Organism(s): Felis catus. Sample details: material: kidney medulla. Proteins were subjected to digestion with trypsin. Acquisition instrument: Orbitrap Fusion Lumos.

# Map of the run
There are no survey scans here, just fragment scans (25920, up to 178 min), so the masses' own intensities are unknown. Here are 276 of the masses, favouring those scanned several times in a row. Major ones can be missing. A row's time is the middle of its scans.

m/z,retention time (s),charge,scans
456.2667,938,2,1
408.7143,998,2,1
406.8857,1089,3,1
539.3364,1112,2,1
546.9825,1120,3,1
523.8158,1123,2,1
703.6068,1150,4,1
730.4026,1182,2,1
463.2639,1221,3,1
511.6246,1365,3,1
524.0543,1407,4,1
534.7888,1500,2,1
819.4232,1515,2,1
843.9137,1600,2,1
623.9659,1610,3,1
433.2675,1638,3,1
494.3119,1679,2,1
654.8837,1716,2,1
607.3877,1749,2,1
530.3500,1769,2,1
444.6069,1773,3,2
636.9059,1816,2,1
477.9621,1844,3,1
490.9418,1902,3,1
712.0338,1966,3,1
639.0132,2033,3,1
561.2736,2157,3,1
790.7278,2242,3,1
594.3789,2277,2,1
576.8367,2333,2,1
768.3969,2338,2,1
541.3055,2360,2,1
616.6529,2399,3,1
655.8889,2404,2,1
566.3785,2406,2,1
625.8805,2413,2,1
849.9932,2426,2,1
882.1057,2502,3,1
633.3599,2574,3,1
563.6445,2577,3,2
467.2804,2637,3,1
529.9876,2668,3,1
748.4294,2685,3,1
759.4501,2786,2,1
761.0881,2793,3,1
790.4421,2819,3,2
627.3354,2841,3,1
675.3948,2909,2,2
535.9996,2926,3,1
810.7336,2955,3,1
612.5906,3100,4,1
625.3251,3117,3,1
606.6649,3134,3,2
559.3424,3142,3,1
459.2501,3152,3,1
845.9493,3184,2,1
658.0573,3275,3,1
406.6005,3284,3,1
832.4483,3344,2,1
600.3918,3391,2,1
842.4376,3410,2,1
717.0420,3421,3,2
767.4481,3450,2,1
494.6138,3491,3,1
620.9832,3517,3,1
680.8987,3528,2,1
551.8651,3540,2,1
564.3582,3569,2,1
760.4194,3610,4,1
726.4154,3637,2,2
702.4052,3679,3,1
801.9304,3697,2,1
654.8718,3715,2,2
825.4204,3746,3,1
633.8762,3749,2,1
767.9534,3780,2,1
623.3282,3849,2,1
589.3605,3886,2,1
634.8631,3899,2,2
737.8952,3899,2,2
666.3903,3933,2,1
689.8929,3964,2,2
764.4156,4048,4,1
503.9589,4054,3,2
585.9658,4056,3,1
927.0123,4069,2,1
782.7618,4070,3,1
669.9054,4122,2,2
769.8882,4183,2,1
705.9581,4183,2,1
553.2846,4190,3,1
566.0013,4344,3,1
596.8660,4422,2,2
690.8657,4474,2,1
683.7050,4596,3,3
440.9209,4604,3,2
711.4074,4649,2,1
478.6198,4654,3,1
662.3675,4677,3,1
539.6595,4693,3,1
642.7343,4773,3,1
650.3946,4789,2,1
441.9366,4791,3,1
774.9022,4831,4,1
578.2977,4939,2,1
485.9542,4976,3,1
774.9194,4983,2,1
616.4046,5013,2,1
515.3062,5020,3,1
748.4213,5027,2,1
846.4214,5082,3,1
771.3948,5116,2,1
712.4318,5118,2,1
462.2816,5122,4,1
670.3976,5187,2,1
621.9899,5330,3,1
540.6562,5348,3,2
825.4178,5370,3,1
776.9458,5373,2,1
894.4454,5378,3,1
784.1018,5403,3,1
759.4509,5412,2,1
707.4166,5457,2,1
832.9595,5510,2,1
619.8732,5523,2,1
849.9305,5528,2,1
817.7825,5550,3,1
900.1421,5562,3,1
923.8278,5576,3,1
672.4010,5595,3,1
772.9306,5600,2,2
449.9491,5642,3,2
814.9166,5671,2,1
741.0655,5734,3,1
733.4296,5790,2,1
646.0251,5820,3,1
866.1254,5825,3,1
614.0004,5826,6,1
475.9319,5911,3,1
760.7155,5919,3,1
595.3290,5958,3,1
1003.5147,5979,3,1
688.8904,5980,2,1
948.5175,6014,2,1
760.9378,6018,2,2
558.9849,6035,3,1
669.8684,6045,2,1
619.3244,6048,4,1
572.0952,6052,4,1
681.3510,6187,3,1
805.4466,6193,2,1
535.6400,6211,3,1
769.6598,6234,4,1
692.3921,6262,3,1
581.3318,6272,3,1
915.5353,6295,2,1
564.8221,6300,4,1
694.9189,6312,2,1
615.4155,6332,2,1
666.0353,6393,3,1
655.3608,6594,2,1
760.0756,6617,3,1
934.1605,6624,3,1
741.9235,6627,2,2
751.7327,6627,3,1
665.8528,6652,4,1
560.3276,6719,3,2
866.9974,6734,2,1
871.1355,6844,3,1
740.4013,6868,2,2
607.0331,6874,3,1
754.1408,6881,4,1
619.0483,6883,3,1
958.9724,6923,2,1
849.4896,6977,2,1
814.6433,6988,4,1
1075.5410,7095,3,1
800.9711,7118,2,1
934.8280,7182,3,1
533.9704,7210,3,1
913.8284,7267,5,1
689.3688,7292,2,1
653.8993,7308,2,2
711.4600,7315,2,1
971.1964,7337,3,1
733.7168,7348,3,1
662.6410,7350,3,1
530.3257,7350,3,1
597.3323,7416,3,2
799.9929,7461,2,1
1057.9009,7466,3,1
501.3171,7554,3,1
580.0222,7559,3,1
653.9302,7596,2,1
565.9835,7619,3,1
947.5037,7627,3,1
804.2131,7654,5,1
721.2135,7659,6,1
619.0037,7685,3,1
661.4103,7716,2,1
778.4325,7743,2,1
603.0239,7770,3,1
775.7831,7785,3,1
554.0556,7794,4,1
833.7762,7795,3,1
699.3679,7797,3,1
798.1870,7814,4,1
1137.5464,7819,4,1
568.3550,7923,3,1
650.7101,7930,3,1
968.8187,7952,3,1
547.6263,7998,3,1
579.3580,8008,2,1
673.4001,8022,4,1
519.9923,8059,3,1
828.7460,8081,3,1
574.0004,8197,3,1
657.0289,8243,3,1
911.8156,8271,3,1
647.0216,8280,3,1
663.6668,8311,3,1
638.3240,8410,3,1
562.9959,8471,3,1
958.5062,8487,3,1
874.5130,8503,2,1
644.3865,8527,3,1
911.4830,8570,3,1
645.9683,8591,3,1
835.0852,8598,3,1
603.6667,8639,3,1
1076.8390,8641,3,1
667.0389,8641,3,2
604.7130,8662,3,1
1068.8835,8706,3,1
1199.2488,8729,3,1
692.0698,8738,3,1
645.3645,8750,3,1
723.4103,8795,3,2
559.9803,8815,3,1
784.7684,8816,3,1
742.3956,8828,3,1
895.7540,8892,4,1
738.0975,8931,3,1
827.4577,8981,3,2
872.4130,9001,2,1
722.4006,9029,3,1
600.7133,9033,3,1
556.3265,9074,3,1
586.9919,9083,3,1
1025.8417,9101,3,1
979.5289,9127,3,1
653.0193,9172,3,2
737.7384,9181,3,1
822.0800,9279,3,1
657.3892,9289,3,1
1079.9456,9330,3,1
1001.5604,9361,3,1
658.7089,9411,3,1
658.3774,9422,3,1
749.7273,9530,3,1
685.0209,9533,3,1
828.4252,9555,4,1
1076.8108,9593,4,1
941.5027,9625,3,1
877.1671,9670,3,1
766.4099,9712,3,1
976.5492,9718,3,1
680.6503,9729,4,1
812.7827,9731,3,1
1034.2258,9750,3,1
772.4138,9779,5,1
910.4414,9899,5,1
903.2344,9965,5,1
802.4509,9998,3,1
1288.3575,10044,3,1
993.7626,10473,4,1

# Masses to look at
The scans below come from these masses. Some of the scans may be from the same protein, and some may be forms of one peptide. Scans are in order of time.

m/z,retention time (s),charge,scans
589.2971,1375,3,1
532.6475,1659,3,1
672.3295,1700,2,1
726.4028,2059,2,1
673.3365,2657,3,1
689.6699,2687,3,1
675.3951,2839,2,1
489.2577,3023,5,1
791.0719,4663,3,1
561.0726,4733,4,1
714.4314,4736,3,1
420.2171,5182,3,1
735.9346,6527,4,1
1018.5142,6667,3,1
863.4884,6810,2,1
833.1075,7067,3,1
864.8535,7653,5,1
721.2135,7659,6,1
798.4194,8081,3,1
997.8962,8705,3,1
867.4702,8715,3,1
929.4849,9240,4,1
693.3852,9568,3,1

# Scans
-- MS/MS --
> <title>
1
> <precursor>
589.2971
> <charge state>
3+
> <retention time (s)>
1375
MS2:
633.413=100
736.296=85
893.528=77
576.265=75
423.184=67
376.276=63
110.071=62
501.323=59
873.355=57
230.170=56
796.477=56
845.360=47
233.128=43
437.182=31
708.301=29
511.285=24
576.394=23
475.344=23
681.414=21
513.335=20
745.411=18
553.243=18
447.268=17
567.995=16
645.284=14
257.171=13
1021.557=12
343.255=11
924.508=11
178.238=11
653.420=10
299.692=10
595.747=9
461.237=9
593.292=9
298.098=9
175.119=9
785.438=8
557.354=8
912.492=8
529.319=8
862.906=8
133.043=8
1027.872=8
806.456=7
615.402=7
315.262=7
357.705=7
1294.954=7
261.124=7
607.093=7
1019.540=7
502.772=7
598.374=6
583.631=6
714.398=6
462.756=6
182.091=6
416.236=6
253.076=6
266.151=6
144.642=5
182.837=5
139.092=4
Ion assignments:
y1+ 376.276
y2+ 475.344
y3+ 576.394
y4+ 633.413
y5+ 796.477
y6+ 893.528
y6++ 447.268
b2+ 461.237
b3+ 576.265
b4+ 736.296
b5+ 873.355
b5++ 437.182
b8++ 595.747
y4-H2O+ 615.402
a4+ 708.301
a5+ 845.360
internal PY-CO 233.128
internal PY 261.124
internal C[Carbamidomethyl]H 298.098
Imm-H 110.071
Imm-C(cam) 133.043
whole tag 230.170
Proposed sequence: [TMT6plex]-AC[Carbamidomethyl]DC[Carbamidomethyl]HPYGTVK[TMT6plex] (firm, 99%)

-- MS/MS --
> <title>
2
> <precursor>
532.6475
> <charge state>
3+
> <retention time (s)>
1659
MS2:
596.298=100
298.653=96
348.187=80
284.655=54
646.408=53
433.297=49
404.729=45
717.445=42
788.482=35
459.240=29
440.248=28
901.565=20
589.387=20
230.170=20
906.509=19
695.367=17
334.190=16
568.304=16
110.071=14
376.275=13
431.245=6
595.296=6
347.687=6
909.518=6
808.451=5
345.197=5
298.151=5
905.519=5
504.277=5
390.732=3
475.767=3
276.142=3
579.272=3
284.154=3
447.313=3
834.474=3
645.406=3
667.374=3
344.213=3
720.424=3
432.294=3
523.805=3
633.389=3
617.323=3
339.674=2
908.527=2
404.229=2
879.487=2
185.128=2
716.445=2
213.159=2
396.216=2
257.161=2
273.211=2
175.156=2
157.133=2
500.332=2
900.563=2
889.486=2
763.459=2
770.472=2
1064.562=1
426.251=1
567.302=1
Ion assignments:
y1+ 376.275
y2+ 433.297
y4+ 589.387
y5+ 646.408
y6+ 717.445
y7+ 788.482
y8+ 901.565
b1+ 345.197
b2+ 459.240
b3+ 596.298
b3++ 298.653
b4+ 695.367
b4++ 348.187
b5+ 808.451
b5++ 404.729
b6+ 879.487
b6++ 440.248
b7++ 475.767
b8++ 504.277
b9+ 1064.562
b3-NH3+ 579.272
b4-NH3++ 339.674
b5-NH3++ 396.216
a2+ 431.245
a3+ 568.304
a4+ 667.374
internal LA-CO 157.133
internal LA 185.128
internal VL 213.159
Imm-H 110.071
whole tag 230.170
Proposed sequence: [TMT6plex]-DNHVLAAGGVGK[TMT6plex] (firm, 99%)

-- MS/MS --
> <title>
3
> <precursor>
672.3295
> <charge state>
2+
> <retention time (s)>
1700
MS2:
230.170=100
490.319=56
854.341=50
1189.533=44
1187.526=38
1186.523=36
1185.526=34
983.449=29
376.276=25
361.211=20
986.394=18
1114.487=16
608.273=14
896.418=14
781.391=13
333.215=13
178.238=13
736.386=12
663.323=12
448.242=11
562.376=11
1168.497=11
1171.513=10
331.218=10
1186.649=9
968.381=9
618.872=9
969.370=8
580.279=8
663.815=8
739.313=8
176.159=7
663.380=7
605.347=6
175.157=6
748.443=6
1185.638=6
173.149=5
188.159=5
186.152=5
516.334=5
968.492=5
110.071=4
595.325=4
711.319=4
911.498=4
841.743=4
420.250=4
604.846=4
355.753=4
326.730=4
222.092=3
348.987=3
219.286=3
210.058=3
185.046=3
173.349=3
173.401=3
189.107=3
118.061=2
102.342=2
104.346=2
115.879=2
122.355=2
Ion assignments:
y1+ 376.276
y2+ 490.319
y3+ 605.347
y4+ 736.386
y5+ 896.418
y6+ 983.449
b1+ 361.211
b2+ 448.242
b3+ 608.273
b4+ 739.313
b5+ 854.341
b6+ 968.381
a1+ 333.215
a2+ 420.250
a3+ 580.279
a4+ 711.319
p-H2O++ 663.323
p-NH3++ 663.815
whole tag 230.170
Proposed sequence: [TMT6plex]-MSC[Carbamidomethyl]MDNK[TMT6plex] (firm, 99%)

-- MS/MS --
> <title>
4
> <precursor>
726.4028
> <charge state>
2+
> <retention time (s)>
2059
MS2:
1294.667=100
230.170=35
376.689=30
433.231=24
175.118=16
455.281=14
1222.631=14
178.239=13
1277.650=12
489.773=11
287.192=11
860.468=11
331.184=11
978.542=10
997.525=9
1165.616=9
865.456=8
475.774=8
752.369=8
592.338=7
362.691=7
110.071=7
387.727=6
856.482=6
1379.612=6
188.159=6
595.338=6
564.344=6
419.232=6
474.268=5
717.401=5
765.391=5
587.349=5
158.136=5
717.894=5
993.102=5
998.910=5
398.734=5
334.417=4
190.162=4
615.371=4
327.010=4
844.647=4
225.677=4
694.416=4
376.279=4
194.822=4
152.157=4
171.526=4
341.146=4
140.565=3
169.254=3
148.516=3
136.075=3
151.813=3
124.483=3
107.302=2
Ion assignments:
y1+ 175.118
y4+ 474.268
y5+ 587.349
y7+ 860.468
y8+ 997.525
y10+ 1165.616
b1+ 287.192
b3+ 455.281
b4+ 592.338
b5+ 752.369
b5++ 376.689
b6+ 865.456
b6++ 433.231
b7+ 978.542
b7++ 489.773
a4+ 564.344
p-H2O++ 717.401
p-NH3++ 717.894
Imm-H 110.071
whole tag 230.170
Proposed sequence: [TMT6plex]-GPAHC[Carbamidomethyl]LLLGER (firm, 99%)

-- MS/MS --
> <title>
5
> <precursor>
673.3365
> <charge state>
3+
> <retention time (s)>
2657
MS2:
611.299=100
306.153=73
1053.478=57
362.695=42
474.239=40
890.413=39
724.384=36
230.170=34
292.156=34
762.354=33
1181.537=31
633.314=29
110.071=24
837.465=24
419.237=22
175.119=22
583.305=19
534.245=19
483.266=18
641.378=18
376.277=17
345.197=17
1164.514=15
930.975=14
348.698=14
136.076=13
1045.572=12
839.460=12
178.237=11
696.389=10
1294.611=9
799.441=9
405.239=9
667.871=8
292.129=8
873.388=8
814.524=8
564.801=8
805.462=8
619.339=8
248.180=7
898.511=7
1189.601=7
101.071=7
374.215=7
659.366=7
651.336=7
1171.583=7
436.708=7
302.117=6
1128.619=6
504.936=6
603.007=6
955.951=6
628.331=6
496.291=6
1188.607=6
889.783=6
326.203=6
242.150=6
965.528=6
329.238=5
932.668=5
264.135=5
Ion assignments:
y1+ 175.119
y3+ 374.215
y4+ 534.245
y5+ 633.314
y6+ 762.354
y7+ 890.413
y8+ 1053.478
y9+ 1181.537
y10+ 1294.611
b1+ 345.197
b2+ 474.239
b3+ 611.299
b3++ 306.153
b4+ 724.384
b4++ 362.695
b5+ 837.465
b5++ 419.237
b6+ 965.528
b6++ 483.266
b7++ 564.801
y7-NH3+ 873.388
y7-H2O++ 436.708
y9-NH3+ 1164.514
a3+ 583.305
a4+ 696.389
internal LQ 242.150
internal QY-CO 264.135
internal QY 292.129
Imm-Q 101.071
Imm-H 110.071
Imm-Y 136.076
whole tag 230.170
Proposed sequence: [TMT6plex]-DEHLLQYQEVC[Carbamidomethyl]AQR (firm, 99%)

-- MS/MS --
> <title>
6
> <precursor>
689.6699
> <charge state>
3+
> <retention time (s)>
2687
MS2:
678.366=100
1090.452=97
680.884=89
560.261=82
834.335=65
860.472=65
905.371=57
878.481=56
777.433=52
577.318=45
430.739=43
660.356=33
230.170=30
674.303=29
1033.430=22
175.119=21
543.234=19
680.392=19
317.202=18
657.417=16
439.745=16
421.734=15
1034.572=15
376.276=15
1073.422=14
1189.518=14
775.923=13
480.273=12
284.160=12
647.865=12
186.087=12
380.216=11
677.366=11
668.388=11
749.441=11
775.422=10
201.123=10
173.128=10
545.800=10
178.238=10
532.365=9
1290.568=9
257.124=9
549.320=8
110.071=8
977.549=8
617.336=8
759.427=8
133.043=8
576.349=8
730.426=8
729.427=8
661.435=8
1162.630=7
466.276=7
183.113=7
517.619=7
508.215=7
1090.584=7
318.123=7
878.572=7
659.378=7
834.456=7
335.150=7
Ion assignments:
y1+ 175.119
y2+ 335.150
y5+ 560.261
y6+ 674.303
y7+ 834.335
y8+ 905.371
y9+ 1033.430
y10+ 1090.452
y11+ 1189.518
y12+ 1290.568
b1+ 317.202
b3+ 577.318
b4+ 678.366
b5+ 777.433
b6+ 878.481
b7+ 977.549
b8+ 1034.572
b9+ 1162.630
y2-NH3+ 318.123
y5-NH3+ 543.234
y10-NH3+ 1073.422
b4-H2O+ 660.356
b5-H2O+ 759.427
b6-H2O+ 860.472
a3+ 549.320
a5+ 749.441
internal TV-CO 173.128
internal TV-H2O 183.113
internal GQ 186.087
internal TV 201.123
internal GQA 257.124
Imm-C(cam) 133.043
whole tag 230.170
Proposed sequence: [TMT6plex]-SPYTVTVGQAC[Carbamidomethyl]NPGAC[Carbamidomethyl]R (firm, 99%)

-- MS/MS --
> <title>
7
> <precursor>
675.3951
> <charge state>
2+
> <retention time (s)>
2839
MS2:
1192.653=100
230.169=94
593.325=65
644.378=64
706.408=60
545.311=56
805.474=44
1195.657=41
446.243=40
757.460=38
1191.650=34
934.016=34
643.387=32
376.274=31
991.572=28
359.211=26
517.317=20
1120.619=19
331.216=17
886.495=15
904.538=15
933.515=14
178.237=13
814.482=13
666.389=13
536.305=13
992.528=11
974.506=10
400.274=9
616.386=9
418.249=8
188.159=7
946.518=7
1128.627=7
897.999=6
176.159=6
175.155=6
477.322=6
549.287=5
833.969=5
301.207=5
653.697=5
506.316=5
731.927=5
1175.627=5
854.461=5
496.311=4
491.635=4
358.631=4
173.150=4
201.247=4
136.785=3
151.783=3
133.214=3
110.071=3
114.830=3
Ion assignments:
y1+ 376.274
y2+ 536.305
y3+ 593.325
y4+ 706.408
y5+ 805.474
y6+ 904.538
y7+ 991.572
b1+ 359.211
b2+ 446.243
b3+ 545.311
b4+ 644.378
b5+ 757.460
b6+ 814.482
b7+ 974.506
a1+ 331.216
a2+ 418.249
a3+ 517.317
a4+ 616.386
a7+ 946.518
p-H2O++ 666.389
whole tag 230.169
Proposed sequence: [TMT6plex]-ESVVLGC[Carbamidomethyl]K[TMT6plex] (firm, 99%)

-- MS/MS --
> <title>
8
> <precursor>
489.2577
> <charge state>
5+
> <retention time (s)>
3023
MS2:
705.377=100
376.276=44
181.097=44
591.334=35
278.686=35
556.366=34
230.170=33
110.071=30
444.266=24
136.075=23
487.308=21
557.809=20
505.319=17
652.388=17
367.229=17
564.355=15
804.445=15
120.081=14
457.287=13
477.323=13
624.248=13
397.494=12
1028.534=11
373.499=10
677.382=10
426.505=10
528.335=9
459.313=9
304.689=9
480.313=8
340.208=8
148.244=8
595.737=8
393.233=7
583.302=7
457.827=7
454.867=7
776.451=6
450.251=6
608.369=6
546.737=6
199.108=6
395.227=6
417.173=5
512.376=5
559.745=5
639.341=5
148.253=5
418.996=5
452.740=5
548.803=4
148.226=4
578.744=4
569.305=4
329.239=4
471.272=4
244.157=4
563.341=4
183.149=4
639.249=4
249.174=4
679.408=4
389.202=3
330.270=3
Ion assignments:
y1+ 376.276
y2+ 505.319
y3+ 652.388
y4++ 395.227
y5++ 452.740
y7++ 557.809
y8++ 639.341
b1+ 367.229
b2+ 480.313
b3+ 608.369
b3++ 304.689
b4+ 679.408
b4++ 340.208
b6++ 450.251
b7+ 1028.534
b8++ 583.302
b8+++ 389.202
y2-H2O+ 487.308
y2-H2O++ 244.157
y7-H2O++ 548.803
Imm-H 110.071
Imm-F 120.081
Imm-Y 136.075
whole tag 230.170
Proposed sequence: [TMT6plex]-HLQAYGEHYPLDHFEK[TMT6plex] (firm, 99%)

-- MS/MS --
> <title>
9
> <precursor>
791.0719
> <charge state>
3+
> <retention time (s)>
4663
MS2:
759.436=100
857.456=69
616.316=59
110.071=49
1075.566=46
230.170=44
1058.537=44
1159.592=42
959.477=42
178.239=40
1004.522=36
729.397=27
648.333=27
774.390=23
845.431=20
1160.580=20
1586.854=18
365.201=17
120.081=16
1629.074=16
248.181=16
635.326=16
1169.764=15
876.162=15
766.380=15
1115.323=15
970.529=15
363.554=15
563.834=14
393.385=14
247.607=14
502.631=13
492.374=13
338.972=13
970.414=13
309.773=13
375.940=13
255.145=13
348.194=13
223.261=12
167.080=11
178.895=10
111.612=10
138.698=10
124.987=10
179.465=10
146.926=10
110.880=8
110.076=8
Ion assignments:
y7+ 774.390
y8+ 845.431
y9+ 959.477
y10+ 1058.537
y11+ 1159.592
b4+ 616.316
b5+ 729.397
b6+ 857.456
b7+ 1004.522
b8+ 1075.566
y2-NH3+ 255.145
b10-H2O++ 648.333
Imm-H 110.071
Imm-F 120.081
whole tag 230.170
Proposed sequence: [TMT6plex]-EAGELQFAHTVNATAC[Carbamidomethyl]AVPR (firm, 99%)

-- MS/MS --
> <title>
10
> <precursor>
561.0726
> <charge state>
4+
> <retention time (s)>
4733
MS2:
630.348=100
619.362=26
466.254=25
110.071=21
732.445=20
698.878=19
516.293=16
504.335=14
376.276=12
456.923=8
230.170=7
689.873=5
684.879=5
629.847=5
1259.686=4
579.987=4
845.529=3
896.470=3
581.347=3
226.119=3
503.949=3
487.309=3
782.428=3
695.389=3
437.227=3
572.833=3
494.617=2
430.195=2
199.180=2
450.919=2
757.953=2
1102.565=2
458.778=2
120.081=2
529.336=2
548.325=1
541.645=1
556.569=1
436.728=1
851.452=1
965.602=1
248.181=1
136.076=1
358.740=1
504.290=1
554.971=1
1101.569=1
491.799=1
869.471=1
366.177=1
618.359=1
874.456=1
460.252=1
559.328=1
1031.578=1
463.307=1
Ion assignments:
y1+ 376.276
y2+ 504.335
y3+ 619.362
y4+ 732.445
y5+ 845.529
y6++ 491.799
b2++ 358.740
b4++ 458.778
b5+ 1031.578
b5++ 516.293
b6++ 572.833
b7+ 1259.686
b7++ 630.348
b8++ 698.878
b8+++ 466.254
b9+++ 503.949
b10+++ 541.645
b11++ 869.471
b11+++ 579.987
y2-NH3+ 487.309
b8-H2O++ 689.873
p-H2O++++ 556.569
internal LDH 366.177
Imm-H 110.071
whole tag 230.170
Proposed sequence: [TMT6plex]-K[TMT6plex]EAEDLDHLIDQK[TMT6plex] (firm, 99%)

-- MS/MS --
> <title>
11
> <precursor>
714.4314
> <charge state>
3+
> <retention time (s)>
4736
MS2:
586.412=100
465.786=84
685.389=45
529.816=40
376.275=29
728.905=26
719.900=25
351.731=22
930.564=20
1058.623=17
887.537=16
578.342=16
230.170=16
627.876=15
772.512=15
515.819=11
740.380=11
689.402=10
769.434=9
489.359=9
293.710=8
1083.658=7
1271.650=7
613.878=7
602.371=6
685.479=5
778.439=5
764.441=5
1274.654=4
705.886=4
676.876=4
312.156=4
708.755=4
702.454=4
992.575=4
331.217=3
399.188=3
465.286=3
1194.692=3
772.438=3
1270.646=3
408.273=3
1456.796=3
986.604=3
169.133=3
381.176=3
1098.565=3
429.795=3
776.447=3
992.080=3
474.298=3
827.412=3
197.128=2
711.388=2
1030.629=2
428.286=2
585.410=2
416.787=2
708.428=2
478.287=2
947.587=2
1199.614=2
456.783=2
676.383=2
Ion assignments:
y1+ 376.275
y2+ 489.359
y3+ 586.412
y3++ 293.710
y4+ 685.479
y5+ 772.512
y6+ 887.537
y7+ 986.604
y8+ 1083.658
b2+ 702.454
b2++ 351.731
b3++ 408.273
b4+ 930.564
b4++ 465.786
b5+ 1058.623
b5++ 529.816
b6++ 578.342
b7++ 627.876
b8++ 685.389
b9+ 1456.796
b9++ 728.905
b10++ 778.439
y9-NH3+ 1194.692
b4-H2O++ 456.783
b8-H2O++ 676.383
b8-NH3++ 676.876
b9-H2O++ 719.900
b10-H2O++ 769.434
a5+ 1030.629
p-H2O+++ 708.428
p-NH3+++ 708.755
internal PV-CO 169.133
internal PV 197.128
internal PVD 312.156
internal PVDS 399.188
whole tag 230.170
Proposed sequence: [TMT6plex]-K[TMT6plex]DLDQPVDSVPLK[TMT6plex] (firm, 99%)
Probable co-eluting peptide: [TMT6plex]-TFFDSPEK[TMT6plex] [z=2] - b2+ 478.287, y3+ 602.371, y4+ 689.402, b4+ 740.380, b5+ 827.412, y7+ 1098.565

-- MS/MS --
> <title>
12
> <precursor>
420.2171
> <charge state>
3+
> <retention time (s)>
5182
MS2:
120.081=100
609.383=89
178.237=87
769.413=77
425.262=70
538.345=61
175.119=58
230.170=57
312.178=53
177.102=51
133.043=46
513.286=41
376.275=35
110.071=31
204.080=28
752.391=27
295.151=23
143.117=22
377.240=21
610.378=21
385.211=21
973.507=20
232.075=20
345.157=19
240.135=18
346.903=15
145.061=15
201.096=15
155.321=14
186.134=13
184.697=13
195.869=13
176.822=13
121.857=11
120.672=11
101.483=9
Ion assignments: no assignments
Proposed sequence: unassigned

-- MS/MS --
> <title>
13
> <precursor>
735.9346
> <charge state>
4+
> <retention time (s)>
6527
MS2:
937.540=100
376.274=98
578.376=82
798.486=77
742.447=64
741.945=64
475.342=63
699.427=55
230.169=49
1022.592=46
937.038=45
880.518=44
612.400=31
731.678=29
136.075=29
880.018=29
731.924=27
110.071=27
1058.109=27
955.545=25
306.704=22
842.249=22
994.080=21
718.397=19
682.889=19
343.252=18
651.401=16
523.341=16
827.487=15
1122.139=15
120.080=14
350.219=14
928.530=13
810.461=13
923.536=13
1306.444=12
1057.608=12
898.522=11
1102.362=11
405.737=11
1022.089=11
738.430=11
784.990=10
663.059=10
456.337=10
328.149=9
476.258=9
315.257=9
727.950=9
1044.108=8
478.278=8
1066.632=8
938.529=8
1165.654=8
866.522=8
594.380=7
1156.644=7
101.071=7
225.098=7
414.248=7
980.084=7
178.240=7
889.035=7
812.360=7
Ion assignments:
y1+ 376.274
y2+ 475.342
y3+ 612.400
y3++ 306.704
y4++ 350.219
y5+ 827.487
y5++ 414.248
y6+ 898.522
y7+ 955.545
y7++ 478.278
b1+ 343.252
b2+ 456.337
b5+ 798.486
b6++ 578.376
b9++ 741.945
b11++ 880.018
b12++ 937.038
b14++ 1022.089
b15++ 1057.608
y5-NH3+ 810.461
y5-NH3++ 405.737
y6-H2O+ 880.518
y7-H2O+ 937.540
y9-NH3+ 1165.654
b12-NH3++ 928.530
b17-NH3++ 1156.644
a1+ 315.257
p-NH3++++ 731.678
internal SH 225.098
internal PTE 328.149
Imm-Q 101.071
Imm-H 110.071
Imm-Y 136.075
whole tag 230.169
p-NH3++++ iso1 731.924
b9++ iso1 742.447
b15++ iso1 1058.109
Proposed sequence: [TMT6plex]-IINEVK[TMT6plex]PTEIYNLGAQSHVK[TMT6plex] (firm, 99%)

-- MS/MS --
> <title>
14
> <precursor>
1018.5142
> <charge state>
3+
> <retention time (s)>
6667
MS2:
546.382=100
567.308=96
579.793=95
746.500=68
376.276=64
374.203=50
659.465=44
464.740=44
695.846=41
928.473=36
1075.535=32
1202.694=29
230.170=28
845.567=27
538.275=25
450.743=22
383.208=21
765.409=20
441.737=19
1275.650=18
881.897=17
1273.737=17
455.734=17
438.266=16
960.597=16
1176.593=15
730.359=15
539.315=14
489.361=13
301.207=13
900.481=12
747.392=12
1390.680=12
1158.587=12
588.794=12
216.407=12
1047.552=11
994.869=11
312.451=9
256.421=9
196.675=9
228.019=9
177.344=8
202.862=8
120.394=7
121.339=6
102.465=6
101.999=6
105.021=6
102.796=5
Ion assignments:
y1+ 376.276
y2+ 489.361
y3+ 546.382
y4+ 659.465
y5+ 746.500
y6+ 845.567
y7+ 960.597
y10+ 1202.694
y11+ 1273.737
b1+ 301.207
b2+ 438.266
b3+ 567.308
b5+ 765.409
b5++ 383.208
b6+ 928.473
b6++ 464.740
b7+ 1075.535
b7++ 538.275
b8+ 1176.593
b8++ 588.794
b9+ 1275.650
b10+ 1390.680
b10++ 695.846
b5-H2O+ 747.392
b5-H2O++ 374.203
b6-H2O++ 455.734
b8-H2O+ 1158.587
b8-H2O++ 579.793
b13-H2O++ 881.897
a3+ 539.315
a6+ 900.481
a7+ 1047.552
whole tag 230.170
Proposed sequence: [TMT6plex]-AHEPTYFTVDC[Carbamidomethyl]TEAGQGDVSIGIK[TMT6plex] (firm, 99%)

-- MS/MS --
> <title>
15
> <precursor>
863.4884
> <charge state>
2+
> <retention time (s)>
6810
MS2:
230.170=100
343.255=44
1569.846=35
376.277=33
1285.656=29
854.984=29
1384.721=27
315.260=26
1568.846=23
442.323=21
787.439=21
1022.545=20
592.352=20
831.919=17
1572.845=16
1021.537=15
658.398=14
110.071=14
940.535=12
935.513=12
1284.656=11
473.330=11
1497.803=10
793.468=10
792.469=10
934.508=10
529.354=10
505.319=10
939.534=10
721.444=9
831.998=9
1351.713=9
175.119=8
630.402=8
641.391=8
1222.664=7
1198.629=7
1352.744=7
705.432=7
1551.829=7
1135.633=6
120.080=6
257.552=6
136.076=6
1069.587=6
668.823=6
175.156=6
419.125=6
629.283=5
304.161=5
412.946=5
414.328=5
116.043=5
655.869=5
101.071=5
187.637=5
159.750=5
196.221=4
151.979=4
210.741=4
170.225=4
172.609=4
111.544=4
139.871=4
Ion assignments:
y1+ 376.277
y2+ 505.319
y3+ 592.352
y4+ 705.432
y5+ 792.469
y6+ 939.534
y9+ 1284.656
b1+ 343.255
b2+ 442.323
b3+ 529.354
b4+ 658.398
b5+ 787.439
b6+ 934.508
b7+ 1021.537
a1+ 315.260
a2+ 414.328
a4+ 630.402
p-NH3++ 854.984
Imm-F 120.080
whole tag 230.170
b6+ iso1 935.513
y6+ iso1 940.535
Proposed sequence: [TMT6plex]-LVSEEFSISEK[TMT6plex] (firm, 99%)

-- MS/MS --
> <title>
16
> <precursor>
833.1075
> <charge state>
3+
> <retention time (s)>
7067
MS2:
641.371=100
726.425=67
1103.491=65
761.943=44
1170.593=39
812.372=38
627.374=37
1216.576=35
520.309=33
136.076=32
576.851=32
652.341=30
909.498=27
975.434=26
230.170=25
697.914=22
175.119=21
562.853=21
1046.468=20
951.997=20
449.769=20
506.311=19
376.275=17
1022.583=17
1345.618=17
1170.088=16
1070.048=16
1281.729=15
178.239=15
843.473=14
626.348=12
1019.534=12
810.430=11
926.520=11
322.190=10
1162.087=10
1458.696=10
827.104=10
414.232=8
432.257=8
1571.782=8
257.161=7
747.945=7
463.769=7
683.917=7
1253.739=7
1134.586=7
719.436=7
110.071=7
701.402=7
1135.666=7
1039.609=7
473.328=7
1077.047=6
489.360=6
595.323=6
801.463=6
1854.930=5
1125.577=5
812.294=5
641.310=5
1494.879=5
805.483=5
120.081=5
Ion assignments:
y1+ 175.119
y4+ 432.257
y5+ 595.323
y6+ 652.341
y7+ 812.372
y8+ 975.434
y9+ 1046.468
y10+ 1103.491
y11+ 1216.576
y12+ 1345.618
y13+ 1458.696
y14+ 1571.782
y17+ 1854.930
y19++ 1070.048
b3++ 322.190
b5++ 414.232
b6+ 926.520
b6++ 463.769
b7+ 1039.609
b7++ 520.309
b8++ 576.851
b9+ 1281.729
b9++ 641.371
b10++ 697.914
b11++ 726.425
b12++ 761.943
b13++ 843.473
b15++ 951.997
b17++ 1077.047
y2-NH3+ 257.161
b3-NH3+ 626.348
b5-NH3+ 810.430
b6-NH3+ 909.498
b7-NH3+ 1022.583
b8-NH3+ 1135.666
a9+ 1253.739
p-H2O+++ 827.104
Imm-Y 136.076
whole tag 230.170
Proposed sequence: [TMT6plex]-EQRPSVLLELGAYC[Carbamidomethyl]GYSAVR (firm, 99%)

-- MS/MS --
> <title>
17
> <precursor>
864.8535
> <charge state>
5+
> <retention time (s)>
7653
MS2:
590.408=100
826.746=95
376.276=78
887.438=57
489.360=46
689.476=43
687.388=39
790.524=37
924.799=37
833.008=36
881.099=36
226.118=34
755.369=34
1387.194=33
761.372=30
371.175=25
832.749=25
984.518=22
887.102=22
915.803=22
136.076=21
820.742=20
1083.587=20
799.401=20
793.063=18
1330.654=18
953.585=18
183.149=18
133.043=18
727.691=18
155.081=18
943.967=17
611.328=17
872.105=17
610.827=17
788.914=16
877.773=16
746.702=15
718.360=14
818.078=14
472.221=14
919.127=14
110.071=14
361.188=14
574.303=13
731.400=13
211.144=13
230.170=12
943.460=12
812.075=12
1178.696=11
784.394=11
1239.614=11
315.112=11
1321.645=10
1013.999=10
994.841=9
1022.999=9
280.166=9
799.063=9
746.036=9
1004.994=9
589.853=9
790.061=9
Ion assignments:
y1+ 376.276
y2+ 489.360
y3+ 590.408
y4+ 689.476
y5+ 790.524
y6+ 953.585
y9+ 1178.696
y9++ 589.853
b4+ 574.303
b5+ 687.388
b8+ 984.518
b9+ 1083.587
b10++ 610.827
b12++ 731.400
b13++ 788.914
b16++ 943.460
b19+++ 727.691
b20+++ 761.372
b21+++ 799.063
b22+++ 832.749
b23+++ 887.102
b24+++ 924.799
b26+++ 994.841
b22-H2O++ 1239.614
b23-NH3++ 1321.645
internal PG 155.081
internal LP-CO 183.149
internal LP 211.144
internal PGA 226.118
internal C[Carbamidomethyl]PG 315.112
internal PLC[Carbamidomethyl] 371.175
Imm-H 110.071
Imm-C(cam) 133.043
Imm-Y 136.076
whole tag 230.170
b10++ iso1 611.328
b21+++ iso1 799.401
b23+++ iso1 887.438
b16++ iso1 943.967
Proposed sequence: [TMT6plex]-SEAGLPAEVHIQDHGDGTHTITYIPLC[Carbamidomethyl]PGAYTVTIK[TMT6plex] (firm, 99%)

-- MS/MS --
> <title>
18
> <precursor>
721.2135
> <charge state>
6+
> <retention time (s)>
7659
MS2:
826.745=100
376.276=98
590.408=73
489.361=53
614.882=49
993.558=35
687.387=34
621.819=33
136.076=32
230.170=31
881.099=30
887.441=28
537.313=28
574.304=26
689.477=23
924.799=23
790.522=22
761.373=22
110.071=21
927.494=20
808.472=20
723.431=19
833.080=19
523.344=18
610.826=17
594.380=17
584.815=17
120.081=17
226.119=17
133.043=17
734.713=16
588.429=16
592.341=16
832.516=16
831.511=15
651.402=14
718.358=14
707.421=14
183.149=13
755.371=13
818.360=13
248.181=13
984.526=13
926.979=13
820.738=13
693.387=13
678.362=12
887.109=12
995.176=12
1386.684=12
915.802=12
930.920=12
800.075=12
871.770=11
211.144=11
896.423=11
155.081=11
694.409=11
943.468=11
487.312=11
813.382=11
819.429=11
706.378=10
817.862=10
Ion assignments:
y1+ 376.276
y2+ 489.361
y3+ 590.408
y4+ 689.477
y5+ 790.522
b4+ 574.304
b5+ 687.387
b8+ 984.526
b10++ 610.826
b16++ 943.468
b20+++ 761.373
b23+++ 887.109
b24++ 1386.684
b24+++ 924.799
internal PGA 226.119
Imm-H 110.071
Imm-C(cam) 133.043
Imm-Y 136.076
whole tag 230.170
b23+++ iso1 887.441
Proposed sequence: [TMT6plex]-SEAGLPAEVHIQDHGDGTHTITYIPLC[Carbamidomethyl]PGAYTVTIK[TMT6plex] with an M+2 precursor (good, 90%)

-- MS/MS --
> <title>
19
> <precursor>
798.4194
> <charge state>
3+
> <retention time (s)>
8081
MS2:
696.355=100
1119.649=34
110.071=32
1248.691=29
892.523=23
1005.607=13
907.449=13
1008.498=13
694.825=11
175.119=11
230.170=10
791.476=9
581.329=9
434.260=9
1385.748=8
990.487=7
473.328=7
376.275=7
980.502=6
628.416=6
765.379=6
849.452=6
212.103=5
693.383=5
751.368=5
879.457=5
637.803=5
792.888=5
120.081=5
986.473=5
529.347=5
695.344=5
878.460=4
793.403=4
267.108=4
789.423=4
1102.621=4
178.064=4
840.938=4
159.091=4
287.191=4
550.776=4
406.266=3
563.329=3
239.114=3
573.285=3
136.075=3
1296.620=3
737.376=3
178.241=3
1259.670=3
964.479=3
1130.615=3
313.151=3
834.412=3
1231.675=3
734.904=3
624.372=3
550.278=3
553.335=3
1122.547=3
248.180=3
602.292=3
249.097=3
Ion assignments:
y1+ 175.119
y4+ 529.347
y5+ 628.416
y6+ 791.476
y7+ 892.523
y8+ 1005.607
y9+ 1119.649
y10+ 1248.691
y11+ 1385.748
y11++ 693.383
y14++ 849.452
y16++ 980.502
b1+ 287.191
b2+ 434.260
b3+ 581.329
b4+ 696.355
b5+ 793.403
b6+ 907.449
b7+ 1008.498
b8++ 573.285
b9++ 637.803
b10++ 694.825
b11++ 751.368
y9-NH3+ 1102.621
y10-NH3+ 1231.675
y12-H2O++ 734.904
y14-NH3++ 840.938
b7-H2O+ 990.487
b12-H2O++ 792.888
a2+ 406.266
a3+ 553.335
a6+ 879.457
internal PN 212.103
internal TH 239.114
internal HE-H2O 249.097
internal HE 267.108
internal PNT 313.151
Imm-H 110.071
Imm-F 120.081
Imm-Y 136.075
whole tag 230.170
Proposed sequence: [TMT6plex]-GFFDPNTHENLTYVQLLR (firm, 99%)

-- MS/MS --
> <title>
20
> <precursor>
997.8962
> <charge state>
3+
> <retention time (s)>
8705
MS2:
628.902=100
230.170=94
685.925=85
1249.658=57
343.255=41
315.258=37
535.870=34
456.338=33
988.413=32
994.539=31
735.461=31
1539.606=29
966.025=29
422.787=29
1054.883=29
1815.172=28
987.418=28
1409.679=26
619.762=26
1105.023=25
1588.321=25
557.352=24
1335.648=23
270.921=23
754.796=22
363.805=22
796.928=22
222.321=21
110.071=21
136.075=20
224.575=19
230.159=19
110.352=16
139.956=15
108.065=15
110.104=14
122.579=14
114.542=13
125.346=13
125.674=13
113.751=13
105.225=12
Ion assignments:
y8+ 994.539
y11+ 1249.658
y12+ 1409.679
b4++ 422.787
b6++ 535.870
b8++ 628.902
b9++ 685.925
b10++ 735.461
Imm-Y 136.075
whole tag 230.170
Proposed sequence: [TMT6plex]-K[TMT6plex]GTVLLADNVIC[Carbamidomethyl]PGTPEFLAYVR (good, 90%)

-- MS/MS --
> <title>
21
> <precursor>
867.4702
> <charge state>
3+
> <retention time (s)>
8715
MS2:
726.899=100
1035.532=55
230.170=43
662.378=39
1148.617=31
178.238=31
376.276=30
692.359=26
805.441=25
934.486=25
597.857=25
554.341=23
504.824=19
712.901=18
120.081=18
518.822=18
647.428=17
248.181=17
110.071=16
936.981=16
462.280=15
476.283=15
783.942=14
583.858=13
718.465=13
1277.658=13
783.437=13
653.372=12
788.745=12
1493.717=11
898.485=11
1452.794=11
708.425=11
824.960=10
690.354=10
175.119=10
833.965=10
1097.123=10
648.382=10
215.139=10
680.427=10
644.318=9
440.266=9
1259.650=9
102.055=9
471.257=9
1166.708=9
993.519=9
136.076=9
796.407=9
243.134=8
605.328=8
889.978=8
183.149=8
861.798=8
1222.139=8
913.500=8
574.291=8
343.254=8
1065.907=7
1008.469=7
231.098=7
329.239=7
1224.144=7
Ion assignments:
y1+ 175.119
y4+ 476.283
y5+ 605.328
y6+ 692.359
y7+ 805.441
y8+ 934.486
y9+ 1035.532
y10+ 1148.617
y11+ 1277.658
b6++ 462.280
b7++ 518.822
b8++ 554.341
b9++ 597.857
b10++ 662.378
b11+ 1452.794
b11++ 726.899
b12++ 783.437
b13++ 833.965
b14++ 898.485
y11-H2O+ 1259.650
b4-NH3+ 708.425
b10-H2O++ 653.372
b13-H2O++ 824.960
b14-NH3++ 889.978
p-NH3+++ 861.798
internal TL 215.139
internal TE 231.098
internal EI 243.134
Imm-E 102.055
whole tag 230.170
b12++ iso1 783.942
Proposed sequence: [TMT6plex]-ERPIPTLASEEITELSETLSR (firm, 99%)

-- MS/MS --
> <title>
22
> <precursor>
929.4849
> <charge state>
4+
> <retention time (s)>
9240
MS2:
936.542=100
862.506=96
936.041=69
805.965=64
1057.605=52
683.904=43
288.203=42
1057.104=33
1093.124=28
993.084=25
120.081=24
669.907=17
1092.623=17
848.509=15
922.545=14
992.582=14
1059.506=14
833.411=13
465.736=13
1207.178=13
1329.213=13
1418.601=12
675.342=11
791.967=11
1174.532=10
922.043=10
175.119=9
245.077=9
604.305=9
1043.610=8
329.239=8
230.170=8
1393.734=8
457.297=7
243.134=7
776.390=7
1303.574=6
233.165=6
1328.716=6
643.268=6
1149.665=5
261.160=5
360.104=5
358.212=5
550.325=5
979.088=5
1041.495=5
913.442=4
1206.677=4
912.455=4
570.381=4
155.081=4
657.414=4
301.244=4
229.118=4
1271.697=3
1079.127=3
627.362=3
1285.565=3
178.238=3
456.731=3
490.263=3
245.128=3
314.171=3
Ion assignments:
y1+ 175.119
y2+ 288.203
y4+ 490.263
y5+ 604.305
y6+ 675.342
y7+ 776.390
y8+ 833.411
y9++ 465.736
y10+ 1059.506
y11+ 1174.532
y12+ 1303.574
y13+ 1418.601
b1+ 329.239
b2+ 457.297
b3+ 570.381
b4+ 657.414
b8++ 550.325
b10++ 627.362
b11++ 683.904
b13++ 805.965
b14++ 862.506
b15++ 936.041
b16++ 992.582
b17++ 1057.104
b18++ 1092.623
b20++ 1206.677
b22++ 1328.716
y9-H2O+ 912.455
y9-NH3+ 913.442
y9-H2O++ 456.731
y10-H2O+ 1041.495
y12-H2O+ 1285.565
a1+ 301.244
internal PG 155.081
internal LD 229.118
internal FL-CO 233.165
internal LE 243.134
internal DE 245.077
internal PF 245.128
internal FL 261.160
internal LEA 314.171
internal IPF 358.212
internal DED 360.104
Imm-F 120.081
whole tag 230.170
b15++ iso1 936.542
b16++ iso1 993.084
b17++ iso1 1057.605
b18++ iso1 1093.124
b22++ iso1 1329.213
Proposed sequence: [TMT6plex]-VQLSQGTRPGIPFLFLEALDEDEPGTANSDLR (firm, 99%)

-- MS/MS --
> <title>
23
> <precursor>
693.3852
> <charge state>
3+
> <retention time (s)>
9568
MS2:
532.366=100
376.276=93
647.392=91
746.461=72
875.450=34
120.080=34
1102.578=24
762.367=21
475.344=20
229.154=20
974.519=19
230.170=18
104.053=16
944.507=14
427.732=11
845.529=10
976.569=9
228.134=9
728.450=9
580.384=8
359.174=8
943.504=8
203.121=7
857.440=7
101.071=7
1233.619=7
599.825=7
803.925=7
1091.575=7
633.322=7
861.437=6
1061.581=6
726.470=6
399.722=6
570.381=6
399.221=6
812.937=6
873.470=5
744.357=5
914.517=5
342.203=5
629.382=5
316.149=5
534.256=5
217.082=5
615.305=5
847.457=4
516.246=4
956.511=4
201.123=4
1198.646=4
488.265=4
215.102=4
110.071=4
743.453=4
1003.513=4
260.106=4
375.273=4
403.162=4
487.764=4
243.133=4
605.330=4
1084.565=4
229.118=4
Ion assignments:
y1+ 376.276
y2+ 475.344
y3+ 532.366
y4+ 647.392
y5+ 746.461
y6+ 845.529
y7+ 976.569
b5+ 534.256
b6+ 633.322
b7+ 762.367
b8+ 875.450
b9+ 974.519
b10+ 1102.578
b11+ 1233.619
y4-H2O+ 629.382
y5-H2O+ 728.450
b5-H2O+ 516.246
b7-H2O+ 744.357
b8-H2O+ 857.440
b9-H2O+ 956.511
b10-H2O+ 1084.565
a6+ 605.330
a8+ 847.457
internal EV-CO 201.123
internal VD 215.102
internal SE 217.082
internal VQ 228.134
internal EV 229.118
internal EL 243.133
internal QM 260.106
internal SEV 316.149
internal VEL 342.203
internal VQM 359.174
Imm-Q 101.071
Imm-M 104.053
Imm-F 120.080
whole tag 230.170
Proposed sequence: LGFSEVELVQMVVDGVK[TMT6plex] (firm, 99%)

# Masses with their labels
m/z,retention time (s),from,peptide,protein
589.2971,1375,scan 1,[TMT6plex]-AC[Carbamidomethyl]DC[Carbamidomethyl]HPYGTVK[TMT6plex],LAMC1
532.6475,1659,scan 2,[TMT6plex]-DNHVLAAGGVGK[TMT6plex],QPRT
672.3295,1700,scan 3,[TMT6plex]-MSC[Carbamidomethyl]MDNK[TMT6plex],FLNA
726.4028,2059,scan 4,[TMT6plex]-GPAHC[Carbamidomethyl]LLLGER,QPRT
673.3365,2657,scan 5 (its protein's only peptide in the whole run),[TMT6plex]-DEHLLQYQEVC[Carbamidomethyl]AQR,FKBP15 (rests on one peptide)
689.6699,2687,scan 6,[TMT6plex]-SPYTVTVGQAC[Carbamidomethyl]NPGAC[Carbamidomethyl]R,FLNA
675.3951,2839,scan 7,[TMT6plex]-ESVVLGC[Carbamidomethyl]K[TMT6plex],Ig-like domain-containing protein (A0ABI8AEV8)
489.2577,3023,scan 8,[TMT6plex]-HLQAYGEHYPLDHFEK[TMT6plex],TMEM91
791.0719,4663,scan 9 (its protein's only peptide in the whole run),[TMT6plex]-EAGELQFAHTVNATAC[Carbamidomethyl]AVPR,TCF25 (rests on one peptide)
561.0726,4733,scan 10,[TMT6plex]-K[TMT6plex]EAEDLDHLIDQK[TMT6plex],LAMC1
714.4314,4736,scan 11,[TMT6plex]-K[TMT6plex]DLDQPVDSVPLK[TMT6plex],CDH16
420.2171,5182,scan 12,no label,-
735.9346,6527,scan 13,[TMT6plex]-IINEVK[TMT6plex]PTEIYNLGAQSHVK[TMT6plex],GMDS
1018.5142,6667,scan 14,[TMT6plex]-AHEPTYFTVDC[Carbamidomethyl]TEAGQGDVSIGIK[TMT6plex],FLNA
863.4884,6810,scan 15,[TMT6plex]-LVSEEFSISEK[TMT6plex],LAD1
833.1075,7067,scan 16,[TMT6plex]-EQRPSVLLELGAYC[Carbamidomethyl]GYSAVR,COMT
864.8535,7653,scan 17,[TMT6plex]-SEAGLPAEVHIQDHGDGTHTITYIPLC[Carbamidomethyl]PGAYTVTIK[TMT6plex],FLNA
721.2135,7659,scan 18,[TMT6plex]-SEAGLPAEVHIQDHGDGTHTITYIPLC[Carbamidomethyl]PGAYTVTIK[TMT6plex] with an M+2 precursor,FLNA
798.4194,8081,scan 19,[TMT6plex]-GFFDPNTHENLTYVQLLR,EPPK1
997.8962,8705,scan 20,[TMT6plex]-K[TMT6plex]GTVLLADNVIC[Carbamidomethyl]PGTPEFLAYVR,COMT
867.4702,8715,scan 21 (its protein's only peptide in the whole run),[TMT6plex]-ERPIPTLASEEITELSETLSR,PPP1R18 (rests on one peptide)
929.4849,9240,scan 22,[TMT6plex]-VQLSQGTRPGIPFLFLEALDEDEPGTANSDLR,CDH16
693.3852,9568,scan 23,LGFSEVELVQMVVDGVK[TMT6plex],CKB

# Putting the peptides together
- Scans 1 and 10: 2 peptides of Laminin subunit gamma 1 (LAMC1, A0ABI7WDT1). These scans cover residues 849-859 and 1257-1269 of its 1575 residues.
- Scans 2 and 4: 2 peptides of Nicotinate-nucleotide pyrophosphorylase [carboxylating] (QPRT, A0ABI8AAB2). These scans cover residues 97-107 and 177-188 of its 304 residues.
- Scans 3, 6, 14, 17 and 18: 4 peptides of Calponin-homology (CH) domain-containing protein (FLNA, A0ABI7VSR4). These scans cover residues 468-484, 786-809, 1199-1234 and 1400-1406 of its 2647 residues.
- Scans 11 and 22: 2 peptides of Cadherin domain-containing protein (CDH16, A0ABI7W4K3). These scans cover residues 133-164 and 814-826 of its 829 residues.
- Scans 16 and 20: 2 peptides of Catechol O-methyltransferase (COMT, A0ABI7ZH93). These scans cover residues 103-122 and 209-231 of its 268 residues.